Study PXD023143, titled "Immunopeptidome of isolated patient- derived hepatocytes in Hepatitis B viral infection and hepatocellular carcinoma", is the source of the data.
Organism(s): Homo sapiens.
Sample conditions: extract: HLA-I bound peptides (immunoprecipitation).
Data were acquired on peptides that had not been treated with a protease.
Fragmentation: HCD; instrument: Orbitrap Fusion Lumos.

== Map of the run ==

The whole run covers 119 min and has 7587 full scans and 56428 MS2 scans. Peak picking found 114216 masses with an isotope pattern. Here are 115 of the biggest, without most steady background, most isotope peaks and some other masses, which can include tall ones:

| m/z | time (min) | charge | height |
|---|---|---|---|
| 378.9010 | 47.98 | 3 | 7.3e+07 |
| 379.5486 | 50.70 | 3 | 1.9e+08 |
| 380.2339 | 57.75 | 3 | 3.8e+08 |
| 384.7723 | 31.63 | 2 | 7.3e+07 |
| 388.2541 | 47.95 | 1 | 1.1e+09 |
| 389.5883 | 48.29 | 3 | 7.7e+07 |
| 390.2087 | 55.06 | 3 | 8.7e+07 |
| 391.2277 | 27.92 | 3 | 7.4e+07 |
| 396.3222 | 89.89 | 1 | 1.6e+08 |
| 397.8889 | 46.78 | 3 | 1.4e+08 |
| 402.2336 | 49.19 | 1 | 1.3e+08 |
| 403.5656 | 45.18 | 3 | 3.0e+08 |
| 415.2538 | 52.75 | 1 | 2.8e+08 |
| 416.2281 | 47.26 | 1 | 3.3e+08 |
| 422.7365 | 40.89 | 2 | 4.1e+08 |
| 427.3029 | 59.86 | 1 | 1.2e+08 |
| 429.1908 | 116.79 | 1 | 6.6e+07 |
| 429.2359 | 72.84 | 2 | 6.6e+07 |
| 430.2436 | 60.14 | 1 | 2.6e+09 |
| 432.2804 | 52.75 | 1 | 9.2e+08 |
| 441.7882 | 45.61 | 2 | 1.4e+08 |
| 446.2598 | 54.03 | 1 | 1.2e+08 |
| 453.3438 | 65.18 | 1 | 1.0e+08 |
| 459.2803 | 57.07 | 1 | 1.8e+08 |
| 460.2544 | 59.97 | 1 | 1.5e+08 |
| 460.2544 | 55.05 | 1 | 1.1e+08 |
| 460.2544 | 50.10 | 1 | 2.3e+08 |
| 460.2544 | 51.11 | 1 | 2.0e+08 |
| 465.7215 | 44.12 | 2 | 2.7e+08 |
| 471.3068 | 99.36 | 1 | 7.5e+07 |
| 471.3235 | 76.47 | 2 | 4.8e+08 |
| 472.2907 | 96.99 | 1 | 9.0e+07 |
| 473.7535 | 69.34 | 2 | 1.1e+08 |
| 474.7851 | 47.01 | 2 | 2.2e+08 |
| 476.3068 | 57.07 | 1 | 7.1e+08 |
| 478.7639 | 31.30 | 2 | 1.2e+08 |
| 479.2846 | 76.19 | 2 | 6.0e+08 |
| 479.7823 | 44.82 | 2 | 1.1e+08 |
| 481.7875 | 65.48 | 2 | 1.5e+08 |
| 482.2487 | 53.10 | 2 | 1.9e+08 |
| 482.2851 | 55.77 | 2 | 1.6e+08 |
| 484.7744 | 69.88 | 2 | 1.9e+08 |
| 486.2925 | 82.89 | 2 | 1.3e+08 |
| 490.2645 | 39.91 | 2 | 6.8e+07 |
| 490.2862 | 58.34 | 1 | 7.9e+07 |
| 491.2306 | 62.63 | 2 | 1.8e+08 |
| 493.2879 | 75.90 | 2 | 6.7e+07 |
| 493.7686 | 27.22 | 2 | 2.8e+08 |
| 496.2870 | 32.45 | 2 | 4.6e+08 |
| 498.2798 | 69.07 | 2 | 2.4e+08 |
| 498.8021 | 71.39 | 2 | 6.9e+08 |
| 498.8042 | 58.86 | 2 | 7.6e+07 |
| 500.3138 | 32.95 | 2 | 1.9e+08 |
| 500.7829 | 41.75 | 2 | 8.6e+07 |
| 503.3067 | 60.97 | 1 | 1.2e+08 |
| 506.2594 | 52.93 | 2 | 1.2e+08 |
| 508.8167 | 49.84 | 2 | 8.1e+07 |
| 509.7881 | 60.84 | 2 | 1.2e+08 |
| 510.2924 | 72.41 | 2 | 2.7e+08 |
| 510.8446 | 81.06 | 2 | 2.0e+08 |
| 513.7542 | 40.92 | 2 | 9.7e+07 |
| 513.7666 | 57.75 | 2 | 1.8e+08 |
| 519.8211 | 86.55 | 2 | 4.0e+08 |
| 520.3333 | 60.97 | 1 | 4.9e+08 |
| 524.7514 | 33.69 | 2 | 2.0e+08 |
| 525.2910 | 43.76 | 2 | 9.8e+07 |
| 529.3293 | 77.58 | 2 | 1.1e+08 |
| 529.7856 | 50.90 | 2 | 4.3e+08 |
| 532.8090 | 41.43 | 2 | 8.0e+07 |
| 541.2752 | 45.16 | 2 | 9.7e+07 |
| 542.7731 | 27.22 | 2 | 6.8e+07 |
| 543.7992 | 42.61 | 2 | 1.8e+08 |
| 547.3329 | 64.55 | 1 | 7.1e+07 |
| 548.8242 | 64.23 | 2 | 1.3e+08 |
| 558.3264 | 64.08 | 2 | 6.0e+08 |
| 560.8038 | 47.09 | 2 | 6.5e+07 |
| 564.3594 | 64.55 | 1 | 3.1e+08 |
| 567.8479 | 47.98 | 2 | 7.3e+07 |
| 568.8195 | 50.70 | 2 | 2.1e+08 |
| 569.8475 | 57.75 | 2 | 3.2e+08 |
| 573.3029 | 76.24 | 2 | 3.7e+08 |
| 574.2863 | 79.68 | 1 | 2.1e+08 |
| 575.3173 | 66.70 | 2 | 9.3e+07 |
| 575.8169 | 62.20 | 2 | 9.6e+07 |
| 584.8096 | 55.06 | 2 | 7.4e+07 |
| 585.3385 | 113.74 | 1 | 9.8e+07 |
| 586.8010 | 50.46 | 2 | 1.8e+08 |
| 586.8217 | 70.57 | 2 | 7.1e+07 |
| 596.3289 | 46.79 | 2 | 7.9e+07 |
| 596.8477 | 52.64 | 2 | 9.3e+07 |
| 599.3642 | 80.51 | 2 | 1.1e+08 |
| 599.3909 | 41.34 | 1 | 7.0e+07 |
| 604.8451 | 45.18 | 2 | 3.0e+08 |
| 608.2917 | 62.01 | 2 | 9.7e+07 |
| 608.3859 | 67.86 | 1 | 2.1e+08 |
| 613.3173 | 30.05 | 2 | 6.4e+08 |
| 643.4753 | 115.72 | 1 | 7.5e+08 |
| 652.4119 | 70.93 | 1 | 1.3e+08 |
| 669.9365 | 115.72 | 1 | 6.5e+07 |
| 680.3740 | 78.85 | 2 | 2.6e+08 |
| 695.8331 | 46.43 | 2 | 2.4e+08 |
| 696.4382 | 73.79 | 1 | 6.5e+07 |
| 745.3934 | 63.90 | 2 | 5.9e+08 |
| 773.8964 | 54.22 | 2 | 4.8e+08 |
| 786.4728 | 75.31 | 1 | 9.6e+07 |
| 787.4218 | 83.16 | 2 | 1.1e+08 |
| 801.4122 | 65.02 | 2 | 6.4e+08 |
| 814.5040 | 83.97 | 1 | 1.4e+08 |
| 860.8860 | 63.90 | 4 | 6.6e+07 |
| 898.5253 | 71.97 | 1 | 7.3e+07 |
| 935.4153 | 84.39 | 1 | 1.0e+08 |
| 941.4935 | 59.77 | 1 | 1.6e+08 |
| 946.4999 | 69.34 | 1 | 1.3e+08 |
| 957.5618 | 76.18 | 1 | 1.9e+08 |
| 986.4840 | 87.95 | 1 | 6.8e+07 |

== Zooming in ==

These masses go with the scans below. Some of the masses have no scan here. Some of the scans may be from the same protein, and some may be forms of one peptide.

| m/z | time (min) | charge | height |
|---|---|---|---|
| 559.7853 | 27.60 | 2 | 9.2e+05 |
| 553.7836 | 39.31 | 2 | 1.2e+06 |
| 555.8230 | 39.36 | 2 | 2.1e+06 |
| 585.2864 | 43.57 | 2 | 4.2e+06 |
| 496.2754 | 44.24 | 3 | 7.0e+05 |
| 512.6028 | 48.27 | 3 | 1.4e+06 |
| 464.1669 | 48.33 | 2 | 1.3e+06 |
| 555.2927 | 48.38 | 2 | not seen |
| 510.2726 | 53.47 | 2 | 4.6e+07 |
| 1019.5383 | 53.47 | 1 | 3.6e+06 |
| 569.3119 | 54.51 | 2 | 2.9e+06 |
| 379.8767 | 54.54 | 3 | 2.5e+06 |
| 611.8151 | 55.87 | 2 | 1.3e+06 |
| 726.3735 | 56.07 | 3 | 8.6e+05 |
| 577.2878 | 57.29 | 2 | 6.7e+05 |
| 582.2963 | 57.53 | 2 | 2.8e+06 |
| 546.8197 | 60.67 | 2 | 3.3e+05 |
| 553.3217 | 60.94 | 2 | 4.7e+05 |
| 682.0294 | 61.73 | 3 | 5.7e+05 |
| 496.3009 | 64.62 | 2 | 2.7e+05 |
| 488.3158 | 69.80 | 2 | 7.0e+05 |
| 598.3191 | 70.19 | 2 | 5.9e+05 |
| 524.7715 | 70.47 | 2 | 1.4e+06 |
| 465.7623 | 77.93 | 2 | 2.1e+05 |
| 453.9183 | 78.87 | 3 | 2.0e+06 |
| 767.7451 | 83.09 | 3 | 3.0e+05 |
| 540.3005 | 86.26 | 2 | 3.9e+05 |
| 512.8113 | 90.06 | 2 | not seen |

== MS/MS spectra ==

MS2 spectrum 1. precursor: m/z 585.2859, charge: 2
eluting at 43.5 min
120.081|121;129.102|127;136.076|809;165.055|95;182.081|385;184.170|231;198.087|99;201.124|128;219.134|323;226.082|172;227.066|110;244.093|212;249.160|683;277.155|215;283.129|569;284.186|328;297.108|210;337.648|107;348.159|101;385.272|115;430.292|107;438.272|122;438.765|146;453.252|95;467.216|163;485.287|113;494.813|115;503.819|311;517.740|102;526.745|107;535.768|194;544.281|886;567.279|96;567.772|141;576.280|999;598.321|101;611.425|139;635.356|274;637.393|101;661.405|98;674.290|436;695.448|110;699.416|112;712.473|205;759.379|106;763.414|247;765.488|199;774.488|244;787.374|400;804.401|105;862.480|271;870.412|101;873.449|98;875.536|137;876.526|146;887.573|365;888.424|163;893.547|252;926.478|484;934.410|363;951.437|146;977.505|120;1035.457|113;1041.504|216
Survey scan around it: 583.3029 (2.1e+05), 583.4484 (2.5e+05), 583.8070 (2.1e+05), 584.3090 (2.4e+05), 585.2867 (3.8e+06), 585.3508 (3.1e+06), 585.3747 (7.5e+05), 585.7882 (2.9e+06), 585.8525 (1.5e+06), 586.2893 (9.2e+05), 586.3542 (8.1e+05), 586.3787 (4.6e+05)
Interpreted peaks:
219.134 y2 +TV
635.356 y5 +RLM[Oxidation]
763.414 y6 +Q
926.478 y7 +Y
1041.504 y8 +D
244.093 b2 +QD
804.401 b6
951.437 b7 +M[Oxidation]
526.745 b8(2+) +T
201.124 y2-H2O
348.159 y3-H2O
699.416 y6-CH4SO
862.480 y7-CH4SO
977.505 y8-CH4SO
226.082 b2-H2O
227.066 b2-NH3
674.290 b5-NH3
337.648 b5-NH3(2+)
787.374 b6-NH3
934.410 b7-NH3
467.216 b7-H2O(2+)
1035.457 b8-NH3
517.740 b8-H2O(2+)
576.280 parent-H2O(2+)
136.076 immonium Y
Best hit: QDYQRLM[Oxidation]TV (prob. 99%)
Probably mixed in: YLQKKIITY (2+, m/z 585.35): y1 182.081, b2 277.155, y2 283.129, y5 637.393, b5 661.405, y6 765.488, b6 774.488, b7 887.573, y7 893.547

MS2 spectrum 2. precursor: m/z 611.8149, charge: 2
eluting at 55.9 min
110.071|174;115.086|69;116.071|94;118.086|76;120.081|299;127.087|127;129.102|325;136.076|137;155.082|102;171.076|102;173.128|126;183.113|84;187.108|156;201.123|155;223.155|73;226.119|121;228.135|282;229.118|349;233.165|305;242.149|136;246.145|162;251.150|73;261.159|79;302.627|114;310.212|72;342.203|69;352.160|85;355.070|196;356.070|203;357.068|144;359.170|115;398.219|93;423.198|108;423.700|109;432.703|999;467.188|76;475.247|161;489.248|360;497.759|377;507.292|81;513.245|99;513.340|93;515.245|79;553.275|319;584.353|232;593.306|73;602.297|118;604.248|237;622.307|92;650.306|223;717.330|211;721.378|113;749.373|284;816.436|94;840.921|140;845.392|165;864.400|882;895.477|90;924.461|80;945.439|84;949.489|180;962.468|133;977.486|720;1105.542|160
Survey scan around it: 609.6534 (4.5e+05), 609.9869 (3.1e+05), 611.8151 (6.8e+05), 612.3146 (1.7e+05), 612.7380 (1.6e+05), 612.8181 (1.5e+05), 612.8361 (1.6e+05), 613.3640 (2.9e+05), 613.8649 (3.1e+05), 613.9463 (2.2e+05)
Interpreted peaks:
118.086 y1 +V
246.145 y2 +Q
962.468 y8
261.159 b2 +FL
398.219 b3 +H
513.245 b4 +D
650.306 b5 +H
749.373 b6 +V
864.400 b7 +D
432.703 b7(2+)
977.486 b8 +L
489.248 b8(2+)
1105.542 b9 +Q
553.275 b9(2+)
228.135 y2-H2O
229.118 y2-NH3
342.203 y3-NH3
945.439 y8-NH3
423.700 b7-H2O(2+)
233.165 a2
622.307 a5
721.378 a6
949.489 a8
223.155 internal LH-CO
242.149 internal LQ
251.150 internal LH
352.160 internal DHV
467.188 internal DHVD
110.071 immonium H
120.081 immonium F
Best hit: FLHDHVDLQV (prob. 99%)

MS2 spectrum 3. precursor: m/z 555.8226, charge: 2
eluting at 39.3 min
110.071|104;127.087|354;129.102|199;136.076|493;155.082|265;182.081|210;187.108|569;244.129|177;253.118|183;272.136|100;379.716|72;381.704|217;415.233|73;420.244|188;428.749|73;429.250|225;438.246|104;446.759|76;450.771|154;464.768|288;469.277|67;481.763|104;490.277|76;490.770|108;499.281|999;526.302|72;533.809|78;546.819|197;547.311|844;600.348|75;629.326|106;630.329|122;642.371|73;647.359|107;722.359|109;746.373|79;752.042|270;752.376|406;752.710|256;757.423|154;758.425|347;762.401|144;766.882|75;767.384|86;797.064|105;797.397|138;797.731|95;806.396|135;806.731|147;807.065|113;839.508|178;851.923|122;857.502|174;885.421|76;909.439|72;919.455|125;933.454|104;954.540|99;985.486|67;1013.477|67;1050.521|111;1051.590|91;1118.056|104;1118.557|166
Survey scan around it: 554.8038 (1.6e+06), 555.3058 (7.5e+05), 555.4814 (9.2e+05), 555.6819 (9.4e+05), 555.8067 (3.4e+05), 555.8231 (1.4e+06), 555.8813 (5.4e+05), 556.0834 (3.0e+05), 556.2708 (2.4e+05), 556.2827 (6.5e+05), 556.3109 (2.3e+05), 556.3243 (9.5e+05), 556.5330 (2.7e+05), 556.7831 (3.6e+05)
Interpreted peaks:
469.277 y4
839.508 y7 +LTR
954.540 y8 +D
272.136 b2 +RD
642.371 b5 +LTR
446.759 b7(2+) +HI
490.277 b8(2+) +S
762.401 b6-NH3
381.704 b6-NH3(2+)
438.246 b7-NH3(2+)
481.763 b8-NH3(2+)
546.819 parent-H2O(2+)
547.311 parent-NH3(2+)
110.071 immonium H
Best hit: RDLTRHISL (prob. 85%)

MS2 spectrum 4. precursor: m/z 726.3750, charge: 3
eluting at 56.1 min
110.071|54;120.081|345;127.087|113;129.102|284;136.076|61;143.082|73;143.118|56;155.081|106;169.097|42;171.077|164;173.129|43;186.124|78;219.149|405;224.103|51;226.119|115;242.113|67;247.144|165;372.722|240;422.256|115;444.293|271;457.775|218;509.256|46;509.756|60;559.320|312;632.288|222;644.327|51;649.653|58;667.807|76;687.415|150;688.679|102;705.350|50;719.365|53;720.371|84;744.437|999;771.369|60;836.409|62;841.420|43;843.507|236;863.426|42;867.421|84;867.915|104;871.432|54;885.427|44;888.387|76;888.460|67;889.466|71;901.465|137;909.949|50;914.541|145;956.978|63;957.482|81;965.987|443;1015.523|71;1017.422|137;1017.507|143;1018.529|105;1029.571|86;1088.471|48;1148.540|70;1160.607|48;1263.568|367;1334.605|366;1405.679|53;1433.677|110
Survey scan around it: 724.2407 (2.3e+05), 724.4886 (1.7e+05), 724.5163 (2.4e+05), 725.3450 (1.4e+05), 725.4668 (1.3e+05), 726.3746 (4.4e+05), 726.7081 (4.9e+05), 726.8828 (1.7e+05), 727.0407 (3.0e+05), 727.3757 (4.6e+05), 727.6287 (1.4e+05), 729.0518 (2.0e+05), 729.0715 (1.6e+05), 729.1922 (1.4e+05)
Interpreted peaks: none
Best hit: unidentified

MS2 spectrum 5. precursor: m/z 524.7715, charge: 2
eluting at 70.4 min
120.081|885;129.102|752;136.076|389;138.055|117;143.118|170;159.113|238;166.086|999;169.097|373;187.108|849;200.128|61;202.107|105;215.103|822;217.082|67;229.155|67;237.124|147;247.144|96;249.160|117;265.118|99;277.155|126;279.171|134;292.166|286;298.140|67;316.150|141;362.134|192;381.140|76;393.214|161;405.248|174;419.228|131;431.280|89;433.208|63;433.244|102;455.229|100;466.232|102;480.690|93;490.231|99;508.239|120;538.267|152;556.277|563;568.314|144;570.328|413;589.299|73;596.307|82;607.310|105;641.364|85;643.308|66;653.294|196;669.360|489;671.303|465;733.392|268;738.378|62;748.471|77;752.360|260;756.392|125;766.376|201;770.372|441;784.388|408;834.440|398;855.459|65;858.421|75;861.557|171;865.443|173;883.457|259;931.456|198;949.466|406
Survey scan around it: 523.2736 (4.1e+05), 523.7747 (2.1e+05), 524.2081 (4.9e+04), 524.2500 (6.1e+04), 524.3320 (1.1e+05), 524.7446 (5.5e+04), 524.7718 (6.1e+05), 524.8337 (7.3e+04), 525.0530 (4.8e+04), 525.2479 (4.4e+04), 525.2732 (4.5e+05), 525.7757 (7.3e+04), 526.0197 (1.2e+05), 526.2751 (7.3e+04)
Interpreted peaks:
166.086 y1 +F
279.171 y2 +L
570.328 y4 +KY
733.392 y5 +Y
834.440 y6 +T
949.466 y7 +D
215.103 b2 +VD
316.150 b3 +T
607.310 b5 +YK
770.372 b6 +Y
883.457 b7 +L
277.155 y4-NH3(2+)
931.456 y7-H2O
466.232 y7-H2O(2+)
298.140 b3-H2O
589.299 b5-H2O
752.360 b6-H2O
865.443 b7-H2O
187.108 a2
855.459 a7
217.082 internal DT
237.124 internal TY-CO
265.118 internal TY
292.166 internal YK
393.214 internal TYK
405.248 internal KYL
455.229 internal YKY
508.239 internal DTYK
556.277 internal TYKY
568.314 internal YKYL
120.081 immonium F
136.076 immonium Y
Best hit: VDTYKYLF (prob. 99%)

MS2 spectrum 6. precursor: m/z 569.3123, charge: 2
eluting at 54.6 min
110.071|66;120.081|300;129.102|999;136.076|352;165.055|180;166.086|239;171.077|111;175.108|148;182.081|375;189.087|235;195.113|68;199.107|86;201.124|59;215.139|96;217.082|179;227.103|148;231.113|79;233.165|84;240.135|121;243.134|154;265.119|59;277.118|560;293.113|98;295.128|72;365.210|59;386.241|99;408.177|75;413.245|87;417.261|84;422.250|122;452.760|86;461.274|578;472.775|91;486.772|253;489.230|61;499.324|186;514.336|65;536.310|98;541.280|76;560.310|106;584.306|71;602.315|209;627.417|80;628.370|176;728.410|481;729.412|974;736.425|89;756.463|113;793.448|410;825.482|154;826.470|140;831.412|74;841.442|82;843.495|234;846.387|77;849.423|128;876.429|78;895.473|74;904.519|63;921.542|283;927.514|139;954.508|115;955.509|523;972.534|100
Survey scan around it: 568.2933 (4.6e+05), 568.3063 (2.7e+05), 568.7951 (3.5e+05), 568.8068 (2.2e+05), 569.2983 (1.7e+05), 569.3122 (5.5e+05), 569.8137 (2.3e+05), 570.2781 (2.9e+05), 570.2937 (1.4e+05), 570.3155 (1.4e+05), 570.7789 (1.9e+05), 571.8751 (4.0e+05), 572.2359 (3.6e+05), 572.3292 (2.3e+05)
Interpreted peaks:
166.086 y1 +F
295.128 y2 +E
536.310 y4 +KI
736.425 y6 +SL
793.448 y7 +G
921.542 y8 +K
461.274 y8(2+)
217.082 b2 +SE
489.230 b5 +KGS
602.315 b6 +L
843.495 b8 +KI
422.250 b8(2+)
972.534 b9 +E
486.772 b9(2+)
277.118 y2-H2O
904.519 y8-NH3
452.760 y8-NH3(2+)
584.306 b6-H2O
825.482 b8-H2O
826.470 b8-NH3
413.245 b8-H2O(2+)
955.509 b9-NH3
189.087 a2
560.310 parent-H2O(2+)
201.124 internal SL
215.139 internal IE-CO
243.134 internal IE
386.241 internal KGSL
120.081 immonium F
Best hit: SEKGSLKIEF (prob. 99%)
Probably mixed in: FIRPVDPEY (2+, m/z 568.29): y1 182.081, y3 408.177, b3 417.261, b6 728.410, b8 954.508

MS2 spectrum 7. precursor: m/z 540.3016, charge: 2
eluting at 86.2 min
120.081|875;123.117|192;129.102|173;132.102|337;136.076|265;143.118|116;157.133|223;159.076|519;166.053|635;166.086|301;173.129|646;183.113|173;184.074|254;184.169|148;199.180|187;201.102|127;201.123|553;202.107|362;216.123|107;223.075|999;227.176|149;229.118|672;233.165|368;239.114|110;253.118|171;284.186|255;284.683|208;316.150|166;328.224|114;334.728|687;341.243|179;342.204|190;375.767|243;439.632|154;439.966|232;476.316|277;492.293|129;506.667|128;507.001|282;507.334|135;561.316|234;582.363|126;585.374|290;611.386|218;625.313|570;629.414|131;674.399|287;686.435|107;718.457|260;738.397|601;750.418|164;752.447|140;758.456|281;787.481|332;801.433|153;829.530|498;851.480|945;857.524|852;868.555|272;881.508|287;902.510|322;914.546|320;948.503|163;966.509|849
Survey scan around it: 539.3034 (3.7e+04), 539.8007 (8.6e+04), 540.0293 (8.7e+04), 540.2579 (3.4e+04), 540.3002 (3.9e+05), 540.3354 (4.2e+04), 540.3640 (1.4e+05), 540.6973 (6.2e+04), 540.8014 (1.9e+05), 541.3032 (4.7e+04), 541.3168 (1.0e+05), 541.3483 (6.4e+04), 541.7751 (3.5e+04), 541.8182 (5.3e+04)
Interpreted peaks:
166.053 y1 +M[Oxidation]
223.075 y2 +G
625.313 y5 +RFV
738.397 y6 +L
851.480 y7 +L
966.509 y8 +D
229.118 b2 +LD
342.204 b3 +L
611.386 b5 +LR
758.456 b6 +F
857.524 b7 +V
914.546 b8 +G
159.076 y2-CH4SO
561.316 y5-CH4SO
674.399 y6-CH4SO
787.481 y7-CH4SO
902.510 y8-CH4SO
948.503 y8-H2O
201.123 a2
829.530 a7
199.180 internal LL-CO
227.176 internal LL
120.081 immonium F
Best hit: LDLLRFVGM[Oxidation] (prob. 99%)

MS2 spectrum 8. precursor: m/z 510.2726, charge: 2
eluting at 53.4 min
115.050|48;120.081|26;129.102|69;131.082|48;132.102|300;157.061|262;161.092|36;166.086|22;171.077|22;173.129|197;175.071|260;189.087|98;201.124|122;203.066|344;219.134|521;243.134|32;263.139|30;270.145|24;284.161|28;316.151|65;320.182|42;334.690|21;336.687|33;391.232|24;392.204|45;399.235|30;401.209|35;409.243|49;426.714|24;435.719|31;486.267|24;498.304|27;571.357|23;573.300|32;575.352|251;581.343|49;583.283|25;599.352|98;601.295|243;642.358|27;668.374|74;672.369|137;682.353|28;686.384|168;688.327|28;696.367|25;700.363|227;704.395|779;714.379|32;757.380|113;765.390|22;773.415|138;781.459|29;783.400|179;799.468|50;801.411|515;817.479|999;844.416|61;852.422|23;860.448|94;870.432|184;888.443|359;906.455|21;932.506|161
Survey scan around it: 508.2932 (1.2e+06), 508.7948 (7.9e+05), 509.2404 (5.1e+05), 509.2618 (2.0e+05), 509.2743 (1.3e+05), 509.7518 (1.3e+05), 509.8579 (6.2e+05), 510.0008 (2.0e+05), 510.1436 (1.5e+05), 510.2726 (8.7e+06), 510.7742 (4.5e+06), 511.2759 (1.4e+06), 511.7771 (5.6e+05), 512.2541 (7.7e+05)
Interpreted peaks:
132.102 y1 +L
219.134 y2 +S
320.182 y3 +T
575.352 y5 +RV
704.395 y6 +E
817.479 y7 +L
409.243 y7(2+)
932.506 y8 +D
203.066 b2 +SD
316.151 b3 +L
601.295 b5 +ER
700.363 b6 +V
801.411 b7 +T
401.209 b7(2+)
888.443 b8 +S
201.124 y2-H2O
686.384 y6-H2O
799.468 y7-H2O
583.283 b5-H2O
682.353 b6-H2O
783.400 b7-H2O
392.204 b7-H2O(2+)
870.432 b8-H2O
435.719 b8-H2O(2+)
175.071 a2
573.300 a5
672.369 a6
773.415 a7
860.448 a8
161.092 internal TS-CO
171.077 internal TS-H2O
189.087 internal TS
243.134 internal LE
399.235 internal LER
486.267 internal ERVT
498.304 internal LERV
Best hit: SDLERVTSL (prob. 99%)

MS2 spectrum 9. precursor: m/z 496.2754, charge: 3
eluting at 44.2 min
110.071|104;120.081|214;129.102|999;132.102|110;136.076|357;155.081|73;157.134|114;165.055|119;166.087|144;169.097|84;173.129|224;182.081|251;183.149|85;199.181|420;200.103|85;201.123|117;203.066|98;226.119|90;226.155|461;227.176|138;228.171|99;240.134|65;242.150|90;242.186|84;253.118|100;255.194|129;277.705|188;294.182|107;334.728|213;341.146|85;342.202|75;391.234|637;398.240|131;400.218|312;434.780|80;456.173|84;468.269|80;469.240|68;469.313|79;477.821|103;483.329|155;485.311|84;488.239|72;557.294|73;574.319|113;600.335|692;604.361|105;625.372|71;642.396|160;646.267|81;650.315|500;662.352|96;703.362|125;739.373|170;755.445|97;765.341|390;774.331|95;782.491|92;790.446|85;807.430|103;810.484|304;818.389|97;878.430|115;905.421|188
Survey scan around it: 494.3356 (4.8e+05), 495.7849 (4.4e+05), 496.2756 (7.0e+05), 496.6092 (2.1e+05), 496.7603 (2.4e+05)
Interpreted peaks:
132.102 y1 +L
574.319 y5
703.362 y6 +E
818.389 y7 +D
905.421 y8 +S
242.186 b2 +IK
483.329 b4 +QL
242.150 y2-H2O
557.294 y5-NH3
Best hit: IKQLVSDEDKAQL (prob. 90%)
Probably mixed in: SLKGVDPKF (2+, m/z 495.79): y1 166.087, b2 201.123, y2 294.182, y3 391.234, b5 485.311, b6 600.335, y6 662.352, y7 790.446

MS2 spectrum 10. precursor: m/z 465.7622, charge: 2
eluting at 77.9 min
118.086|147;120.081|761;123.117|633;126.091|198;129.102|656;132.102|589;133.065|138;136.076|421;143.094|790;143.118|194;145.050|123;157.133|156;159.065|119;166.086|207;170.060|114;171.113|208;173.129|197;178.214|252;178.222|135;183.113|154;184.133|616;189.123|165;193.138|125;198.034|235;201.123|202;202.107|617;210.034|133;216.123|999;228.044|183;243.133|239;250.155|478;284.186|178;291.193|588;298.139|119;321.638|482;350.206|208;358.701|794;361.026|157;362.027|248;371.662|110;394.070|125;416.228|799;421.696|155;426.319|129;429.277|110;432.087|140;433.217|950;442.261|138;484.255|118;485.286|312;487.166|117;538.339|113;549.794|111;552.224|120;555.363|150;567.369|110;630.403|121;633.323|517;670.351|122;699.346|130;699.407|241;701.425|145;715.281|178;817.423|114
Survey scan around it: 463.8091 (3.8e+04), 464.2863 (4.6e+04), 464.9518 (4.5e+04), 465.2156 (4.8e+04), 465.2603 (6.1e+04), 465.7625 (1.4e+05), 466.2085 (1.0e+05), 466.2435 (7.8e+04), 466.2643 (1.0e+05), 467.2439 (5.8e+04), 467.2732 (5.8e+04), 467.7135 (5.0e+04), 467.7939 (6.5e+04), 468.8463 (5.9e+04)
Interpreted peaks: none
Best hit: no peptide assigned

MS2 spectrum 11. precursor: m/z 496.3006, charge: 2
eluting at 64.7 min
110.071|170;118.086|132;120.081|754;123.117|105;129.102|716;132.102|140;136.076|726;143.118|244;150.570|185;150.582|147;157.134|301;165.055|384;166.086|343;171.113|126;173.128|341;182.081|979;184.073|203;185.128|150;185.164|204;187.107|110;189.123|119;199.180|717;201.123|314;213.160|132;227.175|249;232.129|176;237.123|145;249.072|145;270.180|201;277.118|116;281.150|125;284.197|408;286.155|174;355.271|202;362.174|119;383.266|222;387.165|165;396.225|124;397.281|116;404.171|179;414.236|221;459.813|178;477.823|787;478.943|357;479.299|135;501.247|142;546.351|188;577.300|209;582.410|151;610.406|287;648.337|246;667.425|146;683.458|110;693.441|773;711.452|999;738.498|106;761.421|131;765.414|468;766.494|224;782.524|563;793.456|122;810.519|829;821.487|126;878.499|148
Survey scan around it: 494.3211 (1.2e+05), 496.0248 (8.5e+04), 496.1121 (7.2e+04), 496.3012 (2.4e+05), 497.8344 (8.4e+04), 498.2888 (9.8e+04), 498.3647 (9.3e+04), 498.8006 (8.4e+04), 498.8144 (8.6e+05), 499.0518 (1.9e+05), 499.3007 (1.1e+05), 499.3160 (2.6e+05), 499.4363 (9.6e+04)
Interpreted peaks:
182.081 y1 +Y
281.150 y2 +V
821.487 y7
171.113 b2 +GL
610.406 b6
711.452 b7 +T
810.519 b8 +V
693.441 b7-H2O
143.118 a2
582.410 a6
683.458 a7
782.524 a8
136.076 immonium Y
Best hit: GLARLVTVY (prob. 99%)

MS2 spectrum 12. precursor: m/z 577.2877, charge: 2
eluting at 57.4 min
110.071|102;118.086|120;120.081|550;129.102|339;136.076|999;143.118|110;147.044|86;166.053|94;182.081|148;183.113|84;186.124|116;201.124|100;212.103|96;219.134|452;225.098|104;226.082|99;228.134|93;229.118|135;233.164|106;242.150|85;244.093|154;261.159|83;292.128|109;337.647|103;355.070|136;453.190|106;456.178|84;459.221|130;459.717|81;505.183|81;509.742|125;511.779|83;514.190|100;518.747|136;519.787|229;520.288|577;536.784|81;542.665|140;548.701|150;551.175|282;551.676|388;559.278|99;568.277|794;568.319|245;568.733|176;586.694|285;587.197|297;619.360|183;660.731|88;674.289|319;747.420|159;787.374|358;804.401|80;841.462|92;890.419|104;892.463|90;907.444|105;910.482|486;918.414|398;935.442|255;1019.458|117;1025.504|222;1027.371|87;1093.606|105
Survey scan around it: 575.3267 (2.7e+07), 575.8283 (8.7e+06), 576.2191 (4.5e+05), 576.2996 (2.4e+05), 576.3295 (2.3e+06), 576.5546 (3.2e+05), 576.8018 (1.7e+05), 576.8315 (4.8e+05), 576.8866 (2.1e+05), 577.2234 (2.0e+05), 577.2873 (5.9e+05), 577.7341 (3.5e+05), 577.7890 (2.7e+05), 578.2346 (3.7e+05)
Relative to scan 1, this peptide measures about 16.00 Da lighter. Recurring here: scan 1's b2, b6 and y2. Moved by the same mass, divided by the ion's charge: that scan's b7 to 935.442, b8(2+) to 518.747, y5 to 619.360, y6 to 747.420, y7 to 910.482.
Interpreted peaks:
118.086 y1 +V
219.134 y2 +T
619.360 y5 +RLM
747.420 y6 +Q
910.482 y7 +Y
1025.504 y8 +D
244.093 b2 +QD
804.401 b6
935.442 b7 +M
518.747 b8(2+) +T
201.124 y2-H2O
892.463 y7-H2O
226.082 b2-H2O
674.289 b5-NH3
337.647 b5-NH3(2+)
787.374 b6-NH3
918.414 b7-NH3
459.221 b7-H2O(2+)
1019.458 b8-NH3
509.742 b8-H2O(2+)
907.444 a7
568.277 parent-H2O(2+)
292.128 internal YQ
136.076 immonium Y
Best hit: QDYQRLMTV (prob. 99%)

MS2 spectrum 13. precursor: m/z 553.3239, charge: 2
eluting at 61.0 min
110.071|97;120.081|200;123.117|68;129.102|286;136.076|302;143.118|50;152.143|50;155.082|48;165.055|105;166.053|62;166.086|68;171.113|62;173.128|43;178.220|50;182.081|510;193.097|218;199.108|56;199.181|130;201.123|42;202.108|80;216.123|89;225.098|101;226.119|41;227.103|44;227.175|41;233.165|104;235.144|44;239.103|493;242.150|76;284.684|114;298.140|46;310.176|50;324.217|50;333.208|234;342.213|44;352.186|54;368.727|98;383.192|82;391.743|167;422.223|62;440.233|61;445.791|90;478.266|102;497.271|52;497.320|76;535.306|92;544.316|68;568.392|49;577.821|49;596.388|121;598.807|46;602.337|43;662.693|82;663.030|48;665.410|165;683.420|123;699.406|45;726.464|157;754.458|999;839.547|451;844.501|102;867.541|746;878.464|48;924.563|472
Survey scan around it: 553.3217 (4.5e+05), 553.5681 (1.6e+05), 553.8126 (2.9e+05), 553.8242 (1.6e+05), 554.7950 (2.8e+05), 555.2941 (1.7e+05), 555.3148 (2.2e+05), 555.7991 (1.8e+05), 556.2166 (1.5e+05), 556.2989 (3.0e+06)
Interpreted peaks:
182.081 y1 +Y
239.103 y2 +G
352.186 y3 +I
497.320 b4
596.388 b5 +V
683.420 b6 +S
342.213 b6(2+)
754.458 b7 +A
867.541 b8 +I
924.563 b9 +G
665.410 b6-H2O
333.208 b6-H2O(2+)
368.727 b7-H2O(2+)
568.392 a5
726.464 a7
839.547 a8
544.316 parent-H2O(2+)
143.118 internal IG-CO
171.113 internal IG
242.150 internal QI
136.076 immonium Y
Best hit: RVQIVSAIGY (prob. 99%)

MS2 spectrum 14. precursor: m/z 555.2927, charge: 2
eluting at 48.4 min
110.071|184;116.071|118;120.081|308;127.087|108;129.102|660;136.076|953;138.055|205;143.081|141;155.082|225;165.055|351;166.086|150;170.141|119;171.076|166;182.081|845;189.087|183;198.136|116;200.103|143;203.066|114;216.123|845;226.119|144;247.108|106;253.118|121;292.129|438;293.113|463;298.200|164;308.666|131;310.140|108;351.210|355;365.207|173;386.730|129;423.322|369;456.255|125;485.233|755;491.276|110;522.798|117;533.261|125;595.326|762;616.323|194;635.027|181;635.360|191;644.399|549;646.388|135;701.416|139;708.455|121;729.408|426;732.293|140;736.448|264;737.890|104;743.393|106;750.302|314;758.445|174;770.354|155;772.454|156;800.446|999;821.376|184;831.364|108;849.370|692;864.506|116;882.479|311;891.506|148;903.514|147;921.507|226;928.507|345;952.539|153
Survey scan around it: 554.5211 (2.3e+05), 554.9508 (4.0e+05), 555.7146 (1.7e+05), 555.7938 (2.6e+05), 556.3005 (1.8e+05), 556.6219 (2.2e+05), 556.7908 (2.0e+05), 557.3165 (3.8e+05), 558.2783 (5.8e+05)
Interpreted peaks:
182.081 y1 +Y
310.140 y2 +Q
891.506 y7
616.323 b5
308.666 b5(2+)
729.408 b6 +L
365.207 b6(2+)
800.446 b7 +A
928.507 b8 +Q
292.129 y2-H2O
293.113 y2-NH3
155.082 b2-CH4SO
736.448 b7-CH4SO
864.506 b8-CH4SO
701.416 a6
772.454 a7
136.076 immonium Y
Best hit: AM[Oxidation]LRQLAQY (prob. 99%)

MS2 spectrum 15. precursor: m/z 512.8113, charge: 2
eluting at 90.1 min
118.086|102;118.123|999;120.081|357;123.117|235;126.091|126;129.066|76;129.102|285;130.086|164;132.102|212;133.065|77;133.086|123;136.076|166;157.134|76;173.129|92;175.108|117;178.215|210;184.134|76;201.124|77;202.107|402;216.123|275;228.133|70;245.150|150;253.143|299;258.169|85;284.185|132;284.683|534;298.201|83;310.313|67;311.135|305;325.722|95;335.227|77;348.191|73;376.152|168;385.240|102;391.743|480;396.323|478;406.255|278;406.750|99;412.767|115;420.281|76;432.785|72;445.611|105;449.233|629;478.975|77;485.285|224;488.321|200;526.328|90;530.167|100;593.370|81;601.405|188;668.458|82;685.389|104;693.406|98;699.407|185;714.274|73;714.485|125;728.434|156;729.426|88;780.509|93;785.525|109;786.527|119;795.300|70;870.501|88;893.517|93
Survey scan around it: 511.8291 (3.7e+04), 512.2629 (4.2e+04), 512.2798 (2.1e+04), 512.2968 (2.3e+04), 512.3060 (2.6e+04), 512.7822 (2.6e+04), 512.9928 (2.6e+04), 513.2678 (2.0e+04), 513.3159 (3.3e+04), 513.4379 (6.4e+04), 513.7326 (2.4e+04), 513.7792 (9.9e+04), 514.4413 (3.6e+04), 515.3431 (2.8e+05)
Interpreted peaks:
132.102 y1 +L
488.321 y4 +RIS
601.405 y5 +L
714.485 y6 +L
785.525 y7 +A
311.135 b3 +[Gln->pyro-Glu]-QQA
693.406 b6 +LLR
893.517 b8 +IS
201.124 y2-H2O
Best hit: [Gln->pyro-Glu]-QQALLRISL (prob. 90%)

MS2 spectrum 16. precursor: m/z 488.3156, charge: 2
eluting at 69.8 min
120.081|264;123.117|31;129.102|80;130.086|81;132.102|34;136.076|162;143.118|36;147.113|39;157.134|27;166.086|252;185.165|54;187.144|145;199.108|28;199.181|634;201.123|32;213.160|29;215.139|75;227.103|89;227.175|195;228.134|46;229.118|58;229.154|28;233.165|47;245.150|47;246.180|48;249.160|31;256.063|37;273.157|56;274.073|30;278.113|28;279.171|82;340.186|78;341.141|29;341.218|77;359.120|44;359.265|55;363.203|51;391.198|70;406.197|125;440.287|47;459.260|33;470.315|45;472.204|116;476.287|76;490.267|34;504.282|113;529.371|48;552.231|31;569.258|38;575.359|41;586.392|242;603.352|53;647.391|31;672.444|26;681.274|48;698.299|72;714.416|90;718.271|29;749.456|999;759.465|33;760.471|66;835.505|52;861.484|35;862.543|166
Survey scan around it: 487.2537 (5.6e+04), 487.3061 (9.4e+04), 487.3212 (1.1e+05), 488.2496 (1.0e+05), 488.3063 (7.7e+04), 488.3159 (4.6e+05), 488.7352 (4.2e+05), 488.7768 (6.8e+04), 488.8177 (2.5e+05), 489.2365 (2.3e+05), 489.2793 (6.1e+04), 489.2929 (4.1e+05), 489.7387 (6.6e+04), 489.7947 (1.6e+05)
Interpreted peaks:
147.113 y1 +K
246.180 y2 +V
359.265 y3 +L
529.371 y5 +GL
586.392 y6 +G
749.456 y7 +Y
862.543 y8 +L
227.175 b2 +LL
504.282 b5 +YGG
129.102 y1-H2O
130.086 y1-NH3
229.154 y2-NH3
199.181 a2
476.287 a5
185.165 internal LV-CO
213.160 internal LV
228.134 internal GGL
278.113 internal YGG
341.218 internal GGLL
391.198 internal LYGG
136.076 immonium Y
Best hit: LLYGGLLVK (prob. 99%)

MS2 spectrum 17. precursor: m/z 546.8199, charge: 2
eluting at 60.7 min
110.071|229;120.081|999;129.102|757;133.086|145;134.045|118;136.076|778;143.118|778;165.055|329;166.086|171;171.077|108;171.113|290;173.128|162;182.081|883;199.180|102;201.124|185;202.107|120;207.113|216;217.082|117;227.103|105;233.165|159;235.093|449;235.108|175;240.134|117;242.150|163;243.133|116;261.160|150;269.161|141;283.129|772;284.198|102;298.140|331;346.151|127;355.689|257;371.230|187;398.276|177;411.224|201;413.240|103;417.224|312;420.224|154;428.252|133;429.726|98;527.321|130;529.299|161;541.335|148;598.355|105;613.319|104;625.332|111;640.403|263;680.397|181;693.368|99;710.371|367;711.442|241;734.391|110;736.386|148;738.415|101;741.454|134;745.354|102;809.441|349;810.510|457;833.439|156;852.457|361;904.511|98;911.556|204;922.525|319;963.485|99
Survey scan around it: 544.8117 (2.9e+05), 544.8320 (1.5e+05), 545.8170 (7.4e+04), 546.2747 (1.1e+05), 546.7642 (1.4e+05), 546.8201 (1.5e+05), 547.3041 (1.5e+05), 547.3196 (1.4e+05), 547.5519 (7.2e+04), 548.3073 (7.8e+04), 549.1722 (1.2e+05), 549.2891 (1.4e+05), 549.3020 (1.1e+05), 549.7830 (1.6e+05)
Interpreted peaks:
182.081 y1 +Y
283.129 y2 +T
680.397 y6
809.441 y7 +E
922.525 y8 +I
171.113 b2 +GI
284.198 b3 +I
413.240 b4 +E
541.335 b5 +K
598.355 b6 +G
711.442 b7 +L
810.510 b8 +V
911.556 b9 +T
904.511 y8-H2O
143.118 a2
371.230 internal IEK
398.276 internal KGLV
428.252 internal IEKG
136.076 immonium Y
Best hit: GIIEKGLVTY (prob. 99%)

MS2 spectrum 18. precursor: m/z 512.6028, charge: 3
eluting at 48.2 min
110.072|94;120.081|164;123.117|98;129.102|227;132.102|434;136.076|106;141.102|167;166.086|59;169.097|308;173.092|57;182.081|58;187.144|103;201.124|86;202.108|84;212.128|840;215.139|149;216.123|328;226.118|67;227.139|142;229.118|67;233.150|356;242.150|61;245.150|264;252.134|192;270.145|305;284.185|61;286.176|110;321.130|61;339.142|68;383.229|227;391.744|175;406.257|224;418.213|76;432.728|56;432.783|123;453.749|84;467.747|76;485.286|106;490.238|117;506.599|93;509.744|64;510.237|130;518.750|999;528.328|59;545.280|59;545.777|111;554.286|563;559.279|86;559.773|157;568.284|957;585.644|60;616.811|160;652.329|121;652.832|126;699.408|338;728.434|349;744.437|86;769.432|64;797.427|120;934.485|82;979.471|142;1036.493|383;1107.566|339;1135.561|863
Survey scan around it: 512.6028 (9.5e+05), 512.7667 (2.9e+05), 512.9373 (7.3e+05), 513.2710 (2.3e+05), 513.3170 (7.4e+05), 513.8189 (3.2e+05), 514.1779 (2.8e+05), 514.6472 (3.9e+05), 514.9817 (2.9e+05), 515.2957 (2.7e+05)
Interpreted peaks:
132.102 y1 +I
233.150 y2 +T
339.142 b3 +SNH
432.728 b8(2+)
979.471 b9 +D
490.238 b9(2+)
1036.493 b10 +G
518.750 b10(2+)
1135.561 b11 +V
568.284 b11(2+)
616.811 b12(2+) +P
652.329 b13(2+) +A
215.139 y2-H2O
286.176 y3-H2O
383.229 y4-H2O
321.130 b3-H2O
509.744 b10-H2O(2+)
510.237 b10-NH3(2+)
559.279 b11-H2O(2+)
559.773 b11-NH3(2+)
1107.566 a11
506.599 parent-H2O(3+)
141.102 internal PA-CO
169.097 internal PA
173.092 internal AT
201.124 internal LD-CO
229.118 internal LD
242.150 internal QL
252.134 internal PAT-H2O
270.145 internal PAT
110.072 immonium H
652.832 b13(2+) isotope
Best hit: SNHGARQLDGVPATI (prob. 99%)

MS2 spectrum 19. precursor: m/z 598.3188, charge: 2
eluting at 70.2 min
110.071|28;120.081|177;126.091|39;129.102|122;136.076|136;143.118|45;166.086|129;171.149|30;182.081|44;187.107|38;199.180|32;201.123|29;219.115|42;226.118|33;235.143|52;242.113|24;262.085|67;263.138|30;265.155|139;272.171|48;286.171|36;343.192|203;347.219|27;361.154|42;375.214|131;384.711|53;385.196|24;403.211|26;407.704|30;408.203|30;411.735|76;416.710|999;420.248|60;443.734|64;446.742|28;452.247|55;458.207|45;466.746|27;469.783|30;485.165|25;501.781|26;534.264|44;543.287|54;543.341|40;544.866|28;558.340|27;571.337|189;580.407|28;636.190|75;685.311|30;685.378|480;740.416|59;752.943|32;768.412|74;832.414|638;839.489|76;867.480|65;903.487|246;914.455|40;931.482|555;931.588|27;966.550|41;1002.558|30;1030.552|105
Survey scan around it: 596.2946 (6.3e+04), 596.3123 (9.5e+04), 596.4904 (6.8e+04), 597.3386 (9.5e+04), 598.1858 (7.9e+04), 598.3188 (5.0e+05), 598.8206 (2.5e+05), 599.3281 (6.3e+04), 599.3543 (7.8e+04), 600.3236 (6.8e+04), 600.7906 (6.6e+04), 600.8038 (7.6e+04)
Interpreted peaks:
166.086 y1 +F
265.155 y2 +V
375.214 b3 +RAF
571.337 b5 +PV
286.171 b5(2+)
685.378 b6 +N
343.192 b6(2+)
832.414 b7 +M[Oxidation]
416.710 b7(2+)
931.482 b8 +V
1030.552 b9 +V
768.412 b7-CH4SO
407.704 b7-H2O(2+)
867.480 b8-CH4SO
914.455 b8-NH3
966.550 b9-CH4SO
347.219 a3
543.341 a5
903.487 a8
1002.558 a9
262.085 internal NM[Oxidation]
361.154 internal VNM[Oxidation]
458.207 internal PVNM[Oxidation]
120.081 immonium F
408.203 b7-H2O(2+) isotope
Best hit: RAFPVNM[Oxidation]VVF (prob. 99%)

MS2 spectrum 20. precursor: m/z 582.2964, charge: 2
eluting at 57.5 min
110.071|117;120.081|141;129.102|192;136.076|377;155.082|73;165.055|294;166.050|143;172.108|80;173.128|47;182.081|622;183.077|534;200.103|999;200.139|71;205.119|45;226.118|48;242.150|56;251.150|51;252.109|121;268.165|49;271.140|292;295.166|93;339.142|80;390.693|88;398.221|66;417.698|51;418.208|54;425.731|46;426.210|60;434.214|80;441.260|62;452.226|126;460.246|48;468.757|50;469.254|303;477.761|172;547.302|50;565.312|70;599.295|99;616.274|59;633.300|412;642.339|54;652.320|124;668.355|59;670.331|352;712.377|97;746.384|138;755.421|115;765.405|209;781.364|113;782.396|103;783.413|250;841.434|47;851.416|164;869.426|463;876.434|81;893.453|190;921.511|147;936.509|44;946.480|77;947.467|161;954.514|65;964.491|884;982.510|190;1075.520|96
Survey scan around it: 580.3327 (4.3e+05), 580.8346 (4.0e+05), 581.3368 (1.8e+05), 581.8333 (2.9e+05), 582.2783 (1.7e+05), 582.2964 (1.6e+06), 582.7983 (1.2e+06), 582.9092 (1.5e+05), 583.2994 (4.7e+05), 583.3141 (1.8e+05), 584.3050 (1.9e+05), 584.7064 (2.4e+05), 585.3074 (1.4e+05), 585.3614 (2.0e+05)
Interpreted peaks:
182.081 y1 +Y
295.166 y2 +L
633.300 y5 +HNS
746.384 y6 +I
893.453 y7 +F
964.491 y8 +A
200.103 b2 +AQ
271.140 b3 +A
418.208 b4 +F
668.355 b6 +IH
782.396 b7 +N
869.426 b8 +S
982.510 b9 +L
616.274 y5-NH3
876.434 y7-NH3
946.480 y8-H2O
947.467 y8-NH3
1075.520 y9-NH3
183.077 b2-NH3
851.416 b8-H2O
426.210 b8-H2O(2+)
172.108 a2
841.434 a8
954.514 a9
251.150 internal IH
252.109 internal HN
339.142 internal HNS
398.221 internal FIH
452.226 internal IHNS
469.254 internal AFIH
110.071 immonium H
120.081 immonium F
136.076 immonium Y
Best hit: AQAFIHNSLY (prob. 99%)

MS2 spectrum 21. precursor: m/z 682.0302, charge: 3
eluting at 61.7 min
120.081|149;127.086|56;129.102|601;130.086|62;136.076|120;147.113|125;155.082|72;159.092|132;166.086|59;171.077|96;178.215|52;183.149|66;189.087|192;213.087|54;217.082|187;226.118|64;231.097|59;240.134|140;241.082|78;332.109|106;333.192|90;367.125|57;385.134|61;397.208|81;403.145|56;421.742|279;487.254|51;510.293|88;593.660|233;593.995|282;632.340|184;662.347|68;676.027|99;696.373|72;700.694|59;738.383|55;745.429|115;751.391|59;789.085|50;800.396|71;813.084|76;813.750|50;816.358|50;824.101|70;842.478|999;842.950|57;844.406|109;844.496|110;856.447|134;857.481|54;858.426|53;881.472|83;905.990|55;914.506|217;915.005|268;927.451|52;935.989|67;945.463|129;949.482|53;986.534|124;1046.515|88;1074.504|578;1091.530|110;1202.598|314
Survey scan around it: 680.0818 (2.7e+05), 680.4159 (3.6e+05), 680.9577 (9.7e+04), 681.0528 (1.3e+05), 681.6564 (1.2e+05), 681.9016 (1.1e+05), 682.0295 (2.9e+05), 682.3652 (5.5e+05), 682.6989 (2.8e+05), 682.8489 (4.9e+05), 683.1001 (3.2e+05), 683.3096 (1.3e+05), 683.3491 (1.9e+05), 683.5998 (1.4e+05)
Interpreted peaks:
147.113 y1 +K
333.192 y2 +W
632.340 y5 +GEL
745.429 y6 +L
842.478 y7 +P
421.742 y7(2+)
914.506 y16(2+)
217.082 b2 +SE
332.109 b3 +D
403.145 b4 +A
945.463 b9
1074.504 b10 +E
1202.598 b11 +K
856.447 b16(2+)
949.482 b17(2+) +W
129.102 y1-H2O
130.086 y1-NH3
905.990 y16-NH3(2+)
385.134 b4-H2O
927.451 b9-H2O
189.087 a2
1046.515 a10
676.027 parent-H2O(3+)
213.087 internal TE-H2O
231.097 internal TE
397.208 internal PLGE
510.293 internal PLGEL
696.373 internal PLGELW
159.092 immonium W
915.005 y16(2+) isotope
Best hit: SEDAIRTATEKPLGELWK (prob. 99%)

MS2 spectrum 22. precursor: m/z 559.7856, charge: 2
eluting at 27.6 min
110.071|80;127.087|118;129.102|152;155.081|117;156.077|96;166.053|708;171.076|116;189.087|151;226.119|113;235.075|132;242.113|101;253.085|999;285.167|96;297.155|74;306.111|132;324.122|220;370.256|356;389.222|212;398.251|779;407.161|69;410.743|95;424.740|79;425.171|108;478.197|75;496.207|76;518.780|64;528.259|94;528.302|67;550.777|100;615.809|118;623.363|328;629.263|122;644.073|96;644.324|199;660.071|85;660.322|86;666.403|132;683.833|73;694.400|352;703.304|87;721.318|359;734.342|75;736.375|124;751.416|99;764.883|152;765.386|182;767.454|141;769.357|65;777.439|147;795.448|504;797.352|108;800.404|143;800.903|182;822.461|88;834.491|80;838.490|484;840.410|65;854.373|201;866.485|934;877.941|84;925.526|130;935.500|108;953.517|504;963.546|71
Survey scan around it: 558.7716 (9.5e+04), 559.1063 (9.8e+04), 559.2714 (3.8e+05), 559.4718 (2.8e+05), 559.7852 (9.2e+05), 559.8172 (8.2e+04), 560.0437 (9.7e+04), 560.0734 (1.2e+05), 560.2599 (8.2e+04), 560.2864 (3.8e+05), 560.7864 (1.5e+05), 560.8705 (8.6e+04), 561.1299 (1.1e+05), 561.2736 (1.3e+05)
Interpreted peaks:
166.053 y1 +M[Oxidation]
253.085 y2 +S
324.122 y3 +A
425.171 y4 +T
496.207 y5 +A
721.318 y7 +PQ
285.167 b2 +RQ
398.251 b3 +I
623.363 b5 +PQ
694.400 b6 +A
795.448 b7 +T
866.485 b8 +A
953.517 b9 +S
189.087 y2-CH4SO
235.075 y2-H2O
306.111 y3-H2O
407.161 y4-H2O
478.197 y5-H2O
703.304 y7-H2O
777.439 b7-H2O
389.222 b7-H2O(2+)
424.740 b8-H2O(2+)
935.500 b9-H2O
370.256 a3
666.403 a6
767.454 a7
838.490 a8
925.526 a9
550.777 parent-H2O(2+)
226.119 internal PQ
297.155 internal PQA
Best hit: RQIPQATASM[Oxidation] (prob. 99%)

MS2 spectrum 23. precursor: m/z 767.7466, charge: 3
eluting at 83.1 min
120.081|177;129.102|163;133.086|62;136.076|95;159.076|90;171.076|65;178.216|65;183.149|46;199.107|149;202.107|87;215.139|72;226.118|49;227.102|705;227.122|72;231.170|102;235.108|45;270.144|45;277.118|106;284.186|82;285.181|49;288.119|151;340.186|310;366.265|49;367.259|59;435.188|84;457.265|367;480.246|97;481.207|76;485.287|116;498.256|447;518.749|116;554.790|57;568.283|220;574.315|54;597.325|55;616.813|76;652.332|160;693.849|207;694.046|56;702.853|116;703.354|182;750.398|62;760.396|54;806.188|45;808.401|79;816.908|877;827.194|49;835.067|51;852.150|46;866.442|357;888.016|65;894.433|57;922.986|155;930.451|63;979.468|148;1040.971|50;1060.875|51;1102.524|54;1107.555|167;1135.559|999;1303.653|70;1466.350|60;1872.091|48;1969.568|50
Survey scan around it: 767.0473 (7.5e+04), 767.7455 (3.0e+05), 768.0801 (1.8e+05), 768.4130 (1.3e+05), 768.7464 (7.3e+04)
Against scan 18, this peptide measures about 765.43 Da heavier. The peaks in common include scan 18's b9, b10(2+), b11, b11(2+), b12(2+) and b13(2+).
Interpreted peaks:
231.170 y2 +IV
457.265 y4 +PE
979.468 b9
518.749 b10(2+) +G
1135.559 b11 +V
568.283 b11(2+)
616.813 b12(2+) +P
1303.653 b13 +A
652.332 b13(2+)
702.853 b14(2+) +T
816.908 b16(2+) +ID
866.442 b17(2+) +V
922.986 b18(2+) +L
693.849 b14-H2O(2+)
808.401 b16-NH3(2+)
199.107 internal PE-CO
215.139 internal TI
227.102 internal PE
270.144 internal PAT
340.186 internal LPE
498.256 internal PATID
597.325 internal PATIDV
703.354 b14(2+) isotope
Best hit: SNHGARQLDGVPATIDVLPEIV (prob. 90%)

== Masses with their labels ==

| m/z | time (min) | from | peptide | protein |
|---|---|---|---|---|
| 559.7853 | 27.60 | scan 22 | RQIPQATASM[Oxidation] | PHGDH |
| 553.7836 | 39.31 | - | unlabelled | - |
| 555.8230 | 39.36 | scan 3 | RDLTRHISL | ZNF106 |
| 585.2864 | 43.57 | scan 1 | QDYQRLM[Oxidation]TV | DENND5B |
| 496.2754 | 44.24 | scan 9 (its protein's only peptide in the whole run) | IKQLVSDEDKAQL | MRPL3 (rests on one peptide) |
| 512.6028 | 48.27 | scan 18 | SNHGARQLDGVPATI | HAO1 |
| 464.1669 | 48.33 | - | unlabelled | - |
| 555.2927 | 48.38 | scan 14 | AM[Oxidation]LRQLAQY | PSMD2 |
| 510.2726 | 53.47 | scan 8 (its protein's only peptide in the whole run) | SDLERVTSL | HMBOX1 (rests on one peptide) |
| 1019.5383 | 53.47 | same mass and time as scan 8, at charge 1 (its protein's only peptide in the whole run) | SDLERVTSL | HMBOX1 (rests on one peptide) |
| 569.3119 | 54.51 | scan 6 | SEKGSLKIEF | ZNF106 |
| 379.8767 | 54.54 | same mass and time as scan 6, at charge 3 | SEKGSLKIEF | ZNF106 |
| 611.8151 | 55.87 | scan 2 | FLHDHVDLQV | EIF4G2 |
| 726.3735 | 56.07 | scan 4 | unlabelled | - |
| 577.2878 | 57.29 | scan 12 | QDYQRLMTV | DENND5B |
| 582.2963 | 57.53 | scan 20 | AQAFIHNSLY | NOL7 |
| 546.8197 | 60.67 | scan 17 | GIIEKGLVTY | CNOT1 |
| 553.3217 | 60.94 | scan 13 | RVQIVSAIGY | ZNFX1 |
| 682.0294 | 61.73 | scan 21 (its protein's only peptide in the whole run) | SEDAIRTATEKPLGELWK | DTYMK (rests on one peptide) |
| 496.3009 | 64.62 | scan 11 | GLARLVTVY | DHTKD1 |
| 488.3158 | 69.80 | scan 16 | LLYGGLLVK | ZNFX1 |
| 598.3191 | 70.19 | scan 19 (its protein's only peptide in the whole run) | RAFPVNM[Oxidation]VVF | SLC25A47 (rests on one peptide) |
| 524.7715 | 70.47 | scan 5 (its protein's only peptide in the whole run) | VDTYKYLF | MRTO4 (rests on one peptide) |
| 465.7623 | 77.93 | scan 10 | unlabelled | - |
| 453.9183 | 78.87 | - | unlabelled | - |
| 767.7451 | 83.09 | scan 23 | SNHGARQLDGVPATIDVLPEIV | HAO1 |
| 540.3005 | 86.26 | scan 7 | LDLLRFVGM[Oxidation] | DHTKD1 |
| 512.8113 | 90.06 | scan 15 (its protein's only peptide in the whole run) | [Gln->pyro-Glu]-QQALLRISL | SERTAD3 (rests on one peptide) |

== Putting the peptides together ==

- Scans 3 and 6: 2 peptides of Zinc finger protein 106 (ZNF106, Q9H2Y7). These scans cover residues 572-581 and 730-738 of its 1883 residues.
- Scans 7 and 11: 2 peptides of 2-oxoadipate dehydrogenase complex component E1 (DHTKD1, Q96HY7). These scans cover residues 55-63 and 528-536 of its 919 residues.
- Scans 13 and 16: 2 peptides of NFX1-type zinc finger-containing protein 1 (ZNFX1, Q9P2E3). These scans cover residues 1422-1430 and 1832-1841 of its 1918 residues.
- Scans 18 and 23: 2 peptides of 2-Hydroxyacid oxidase 1 (HAO1, Q9UJM8). These scans cover residues 258-279 of its 370 residues.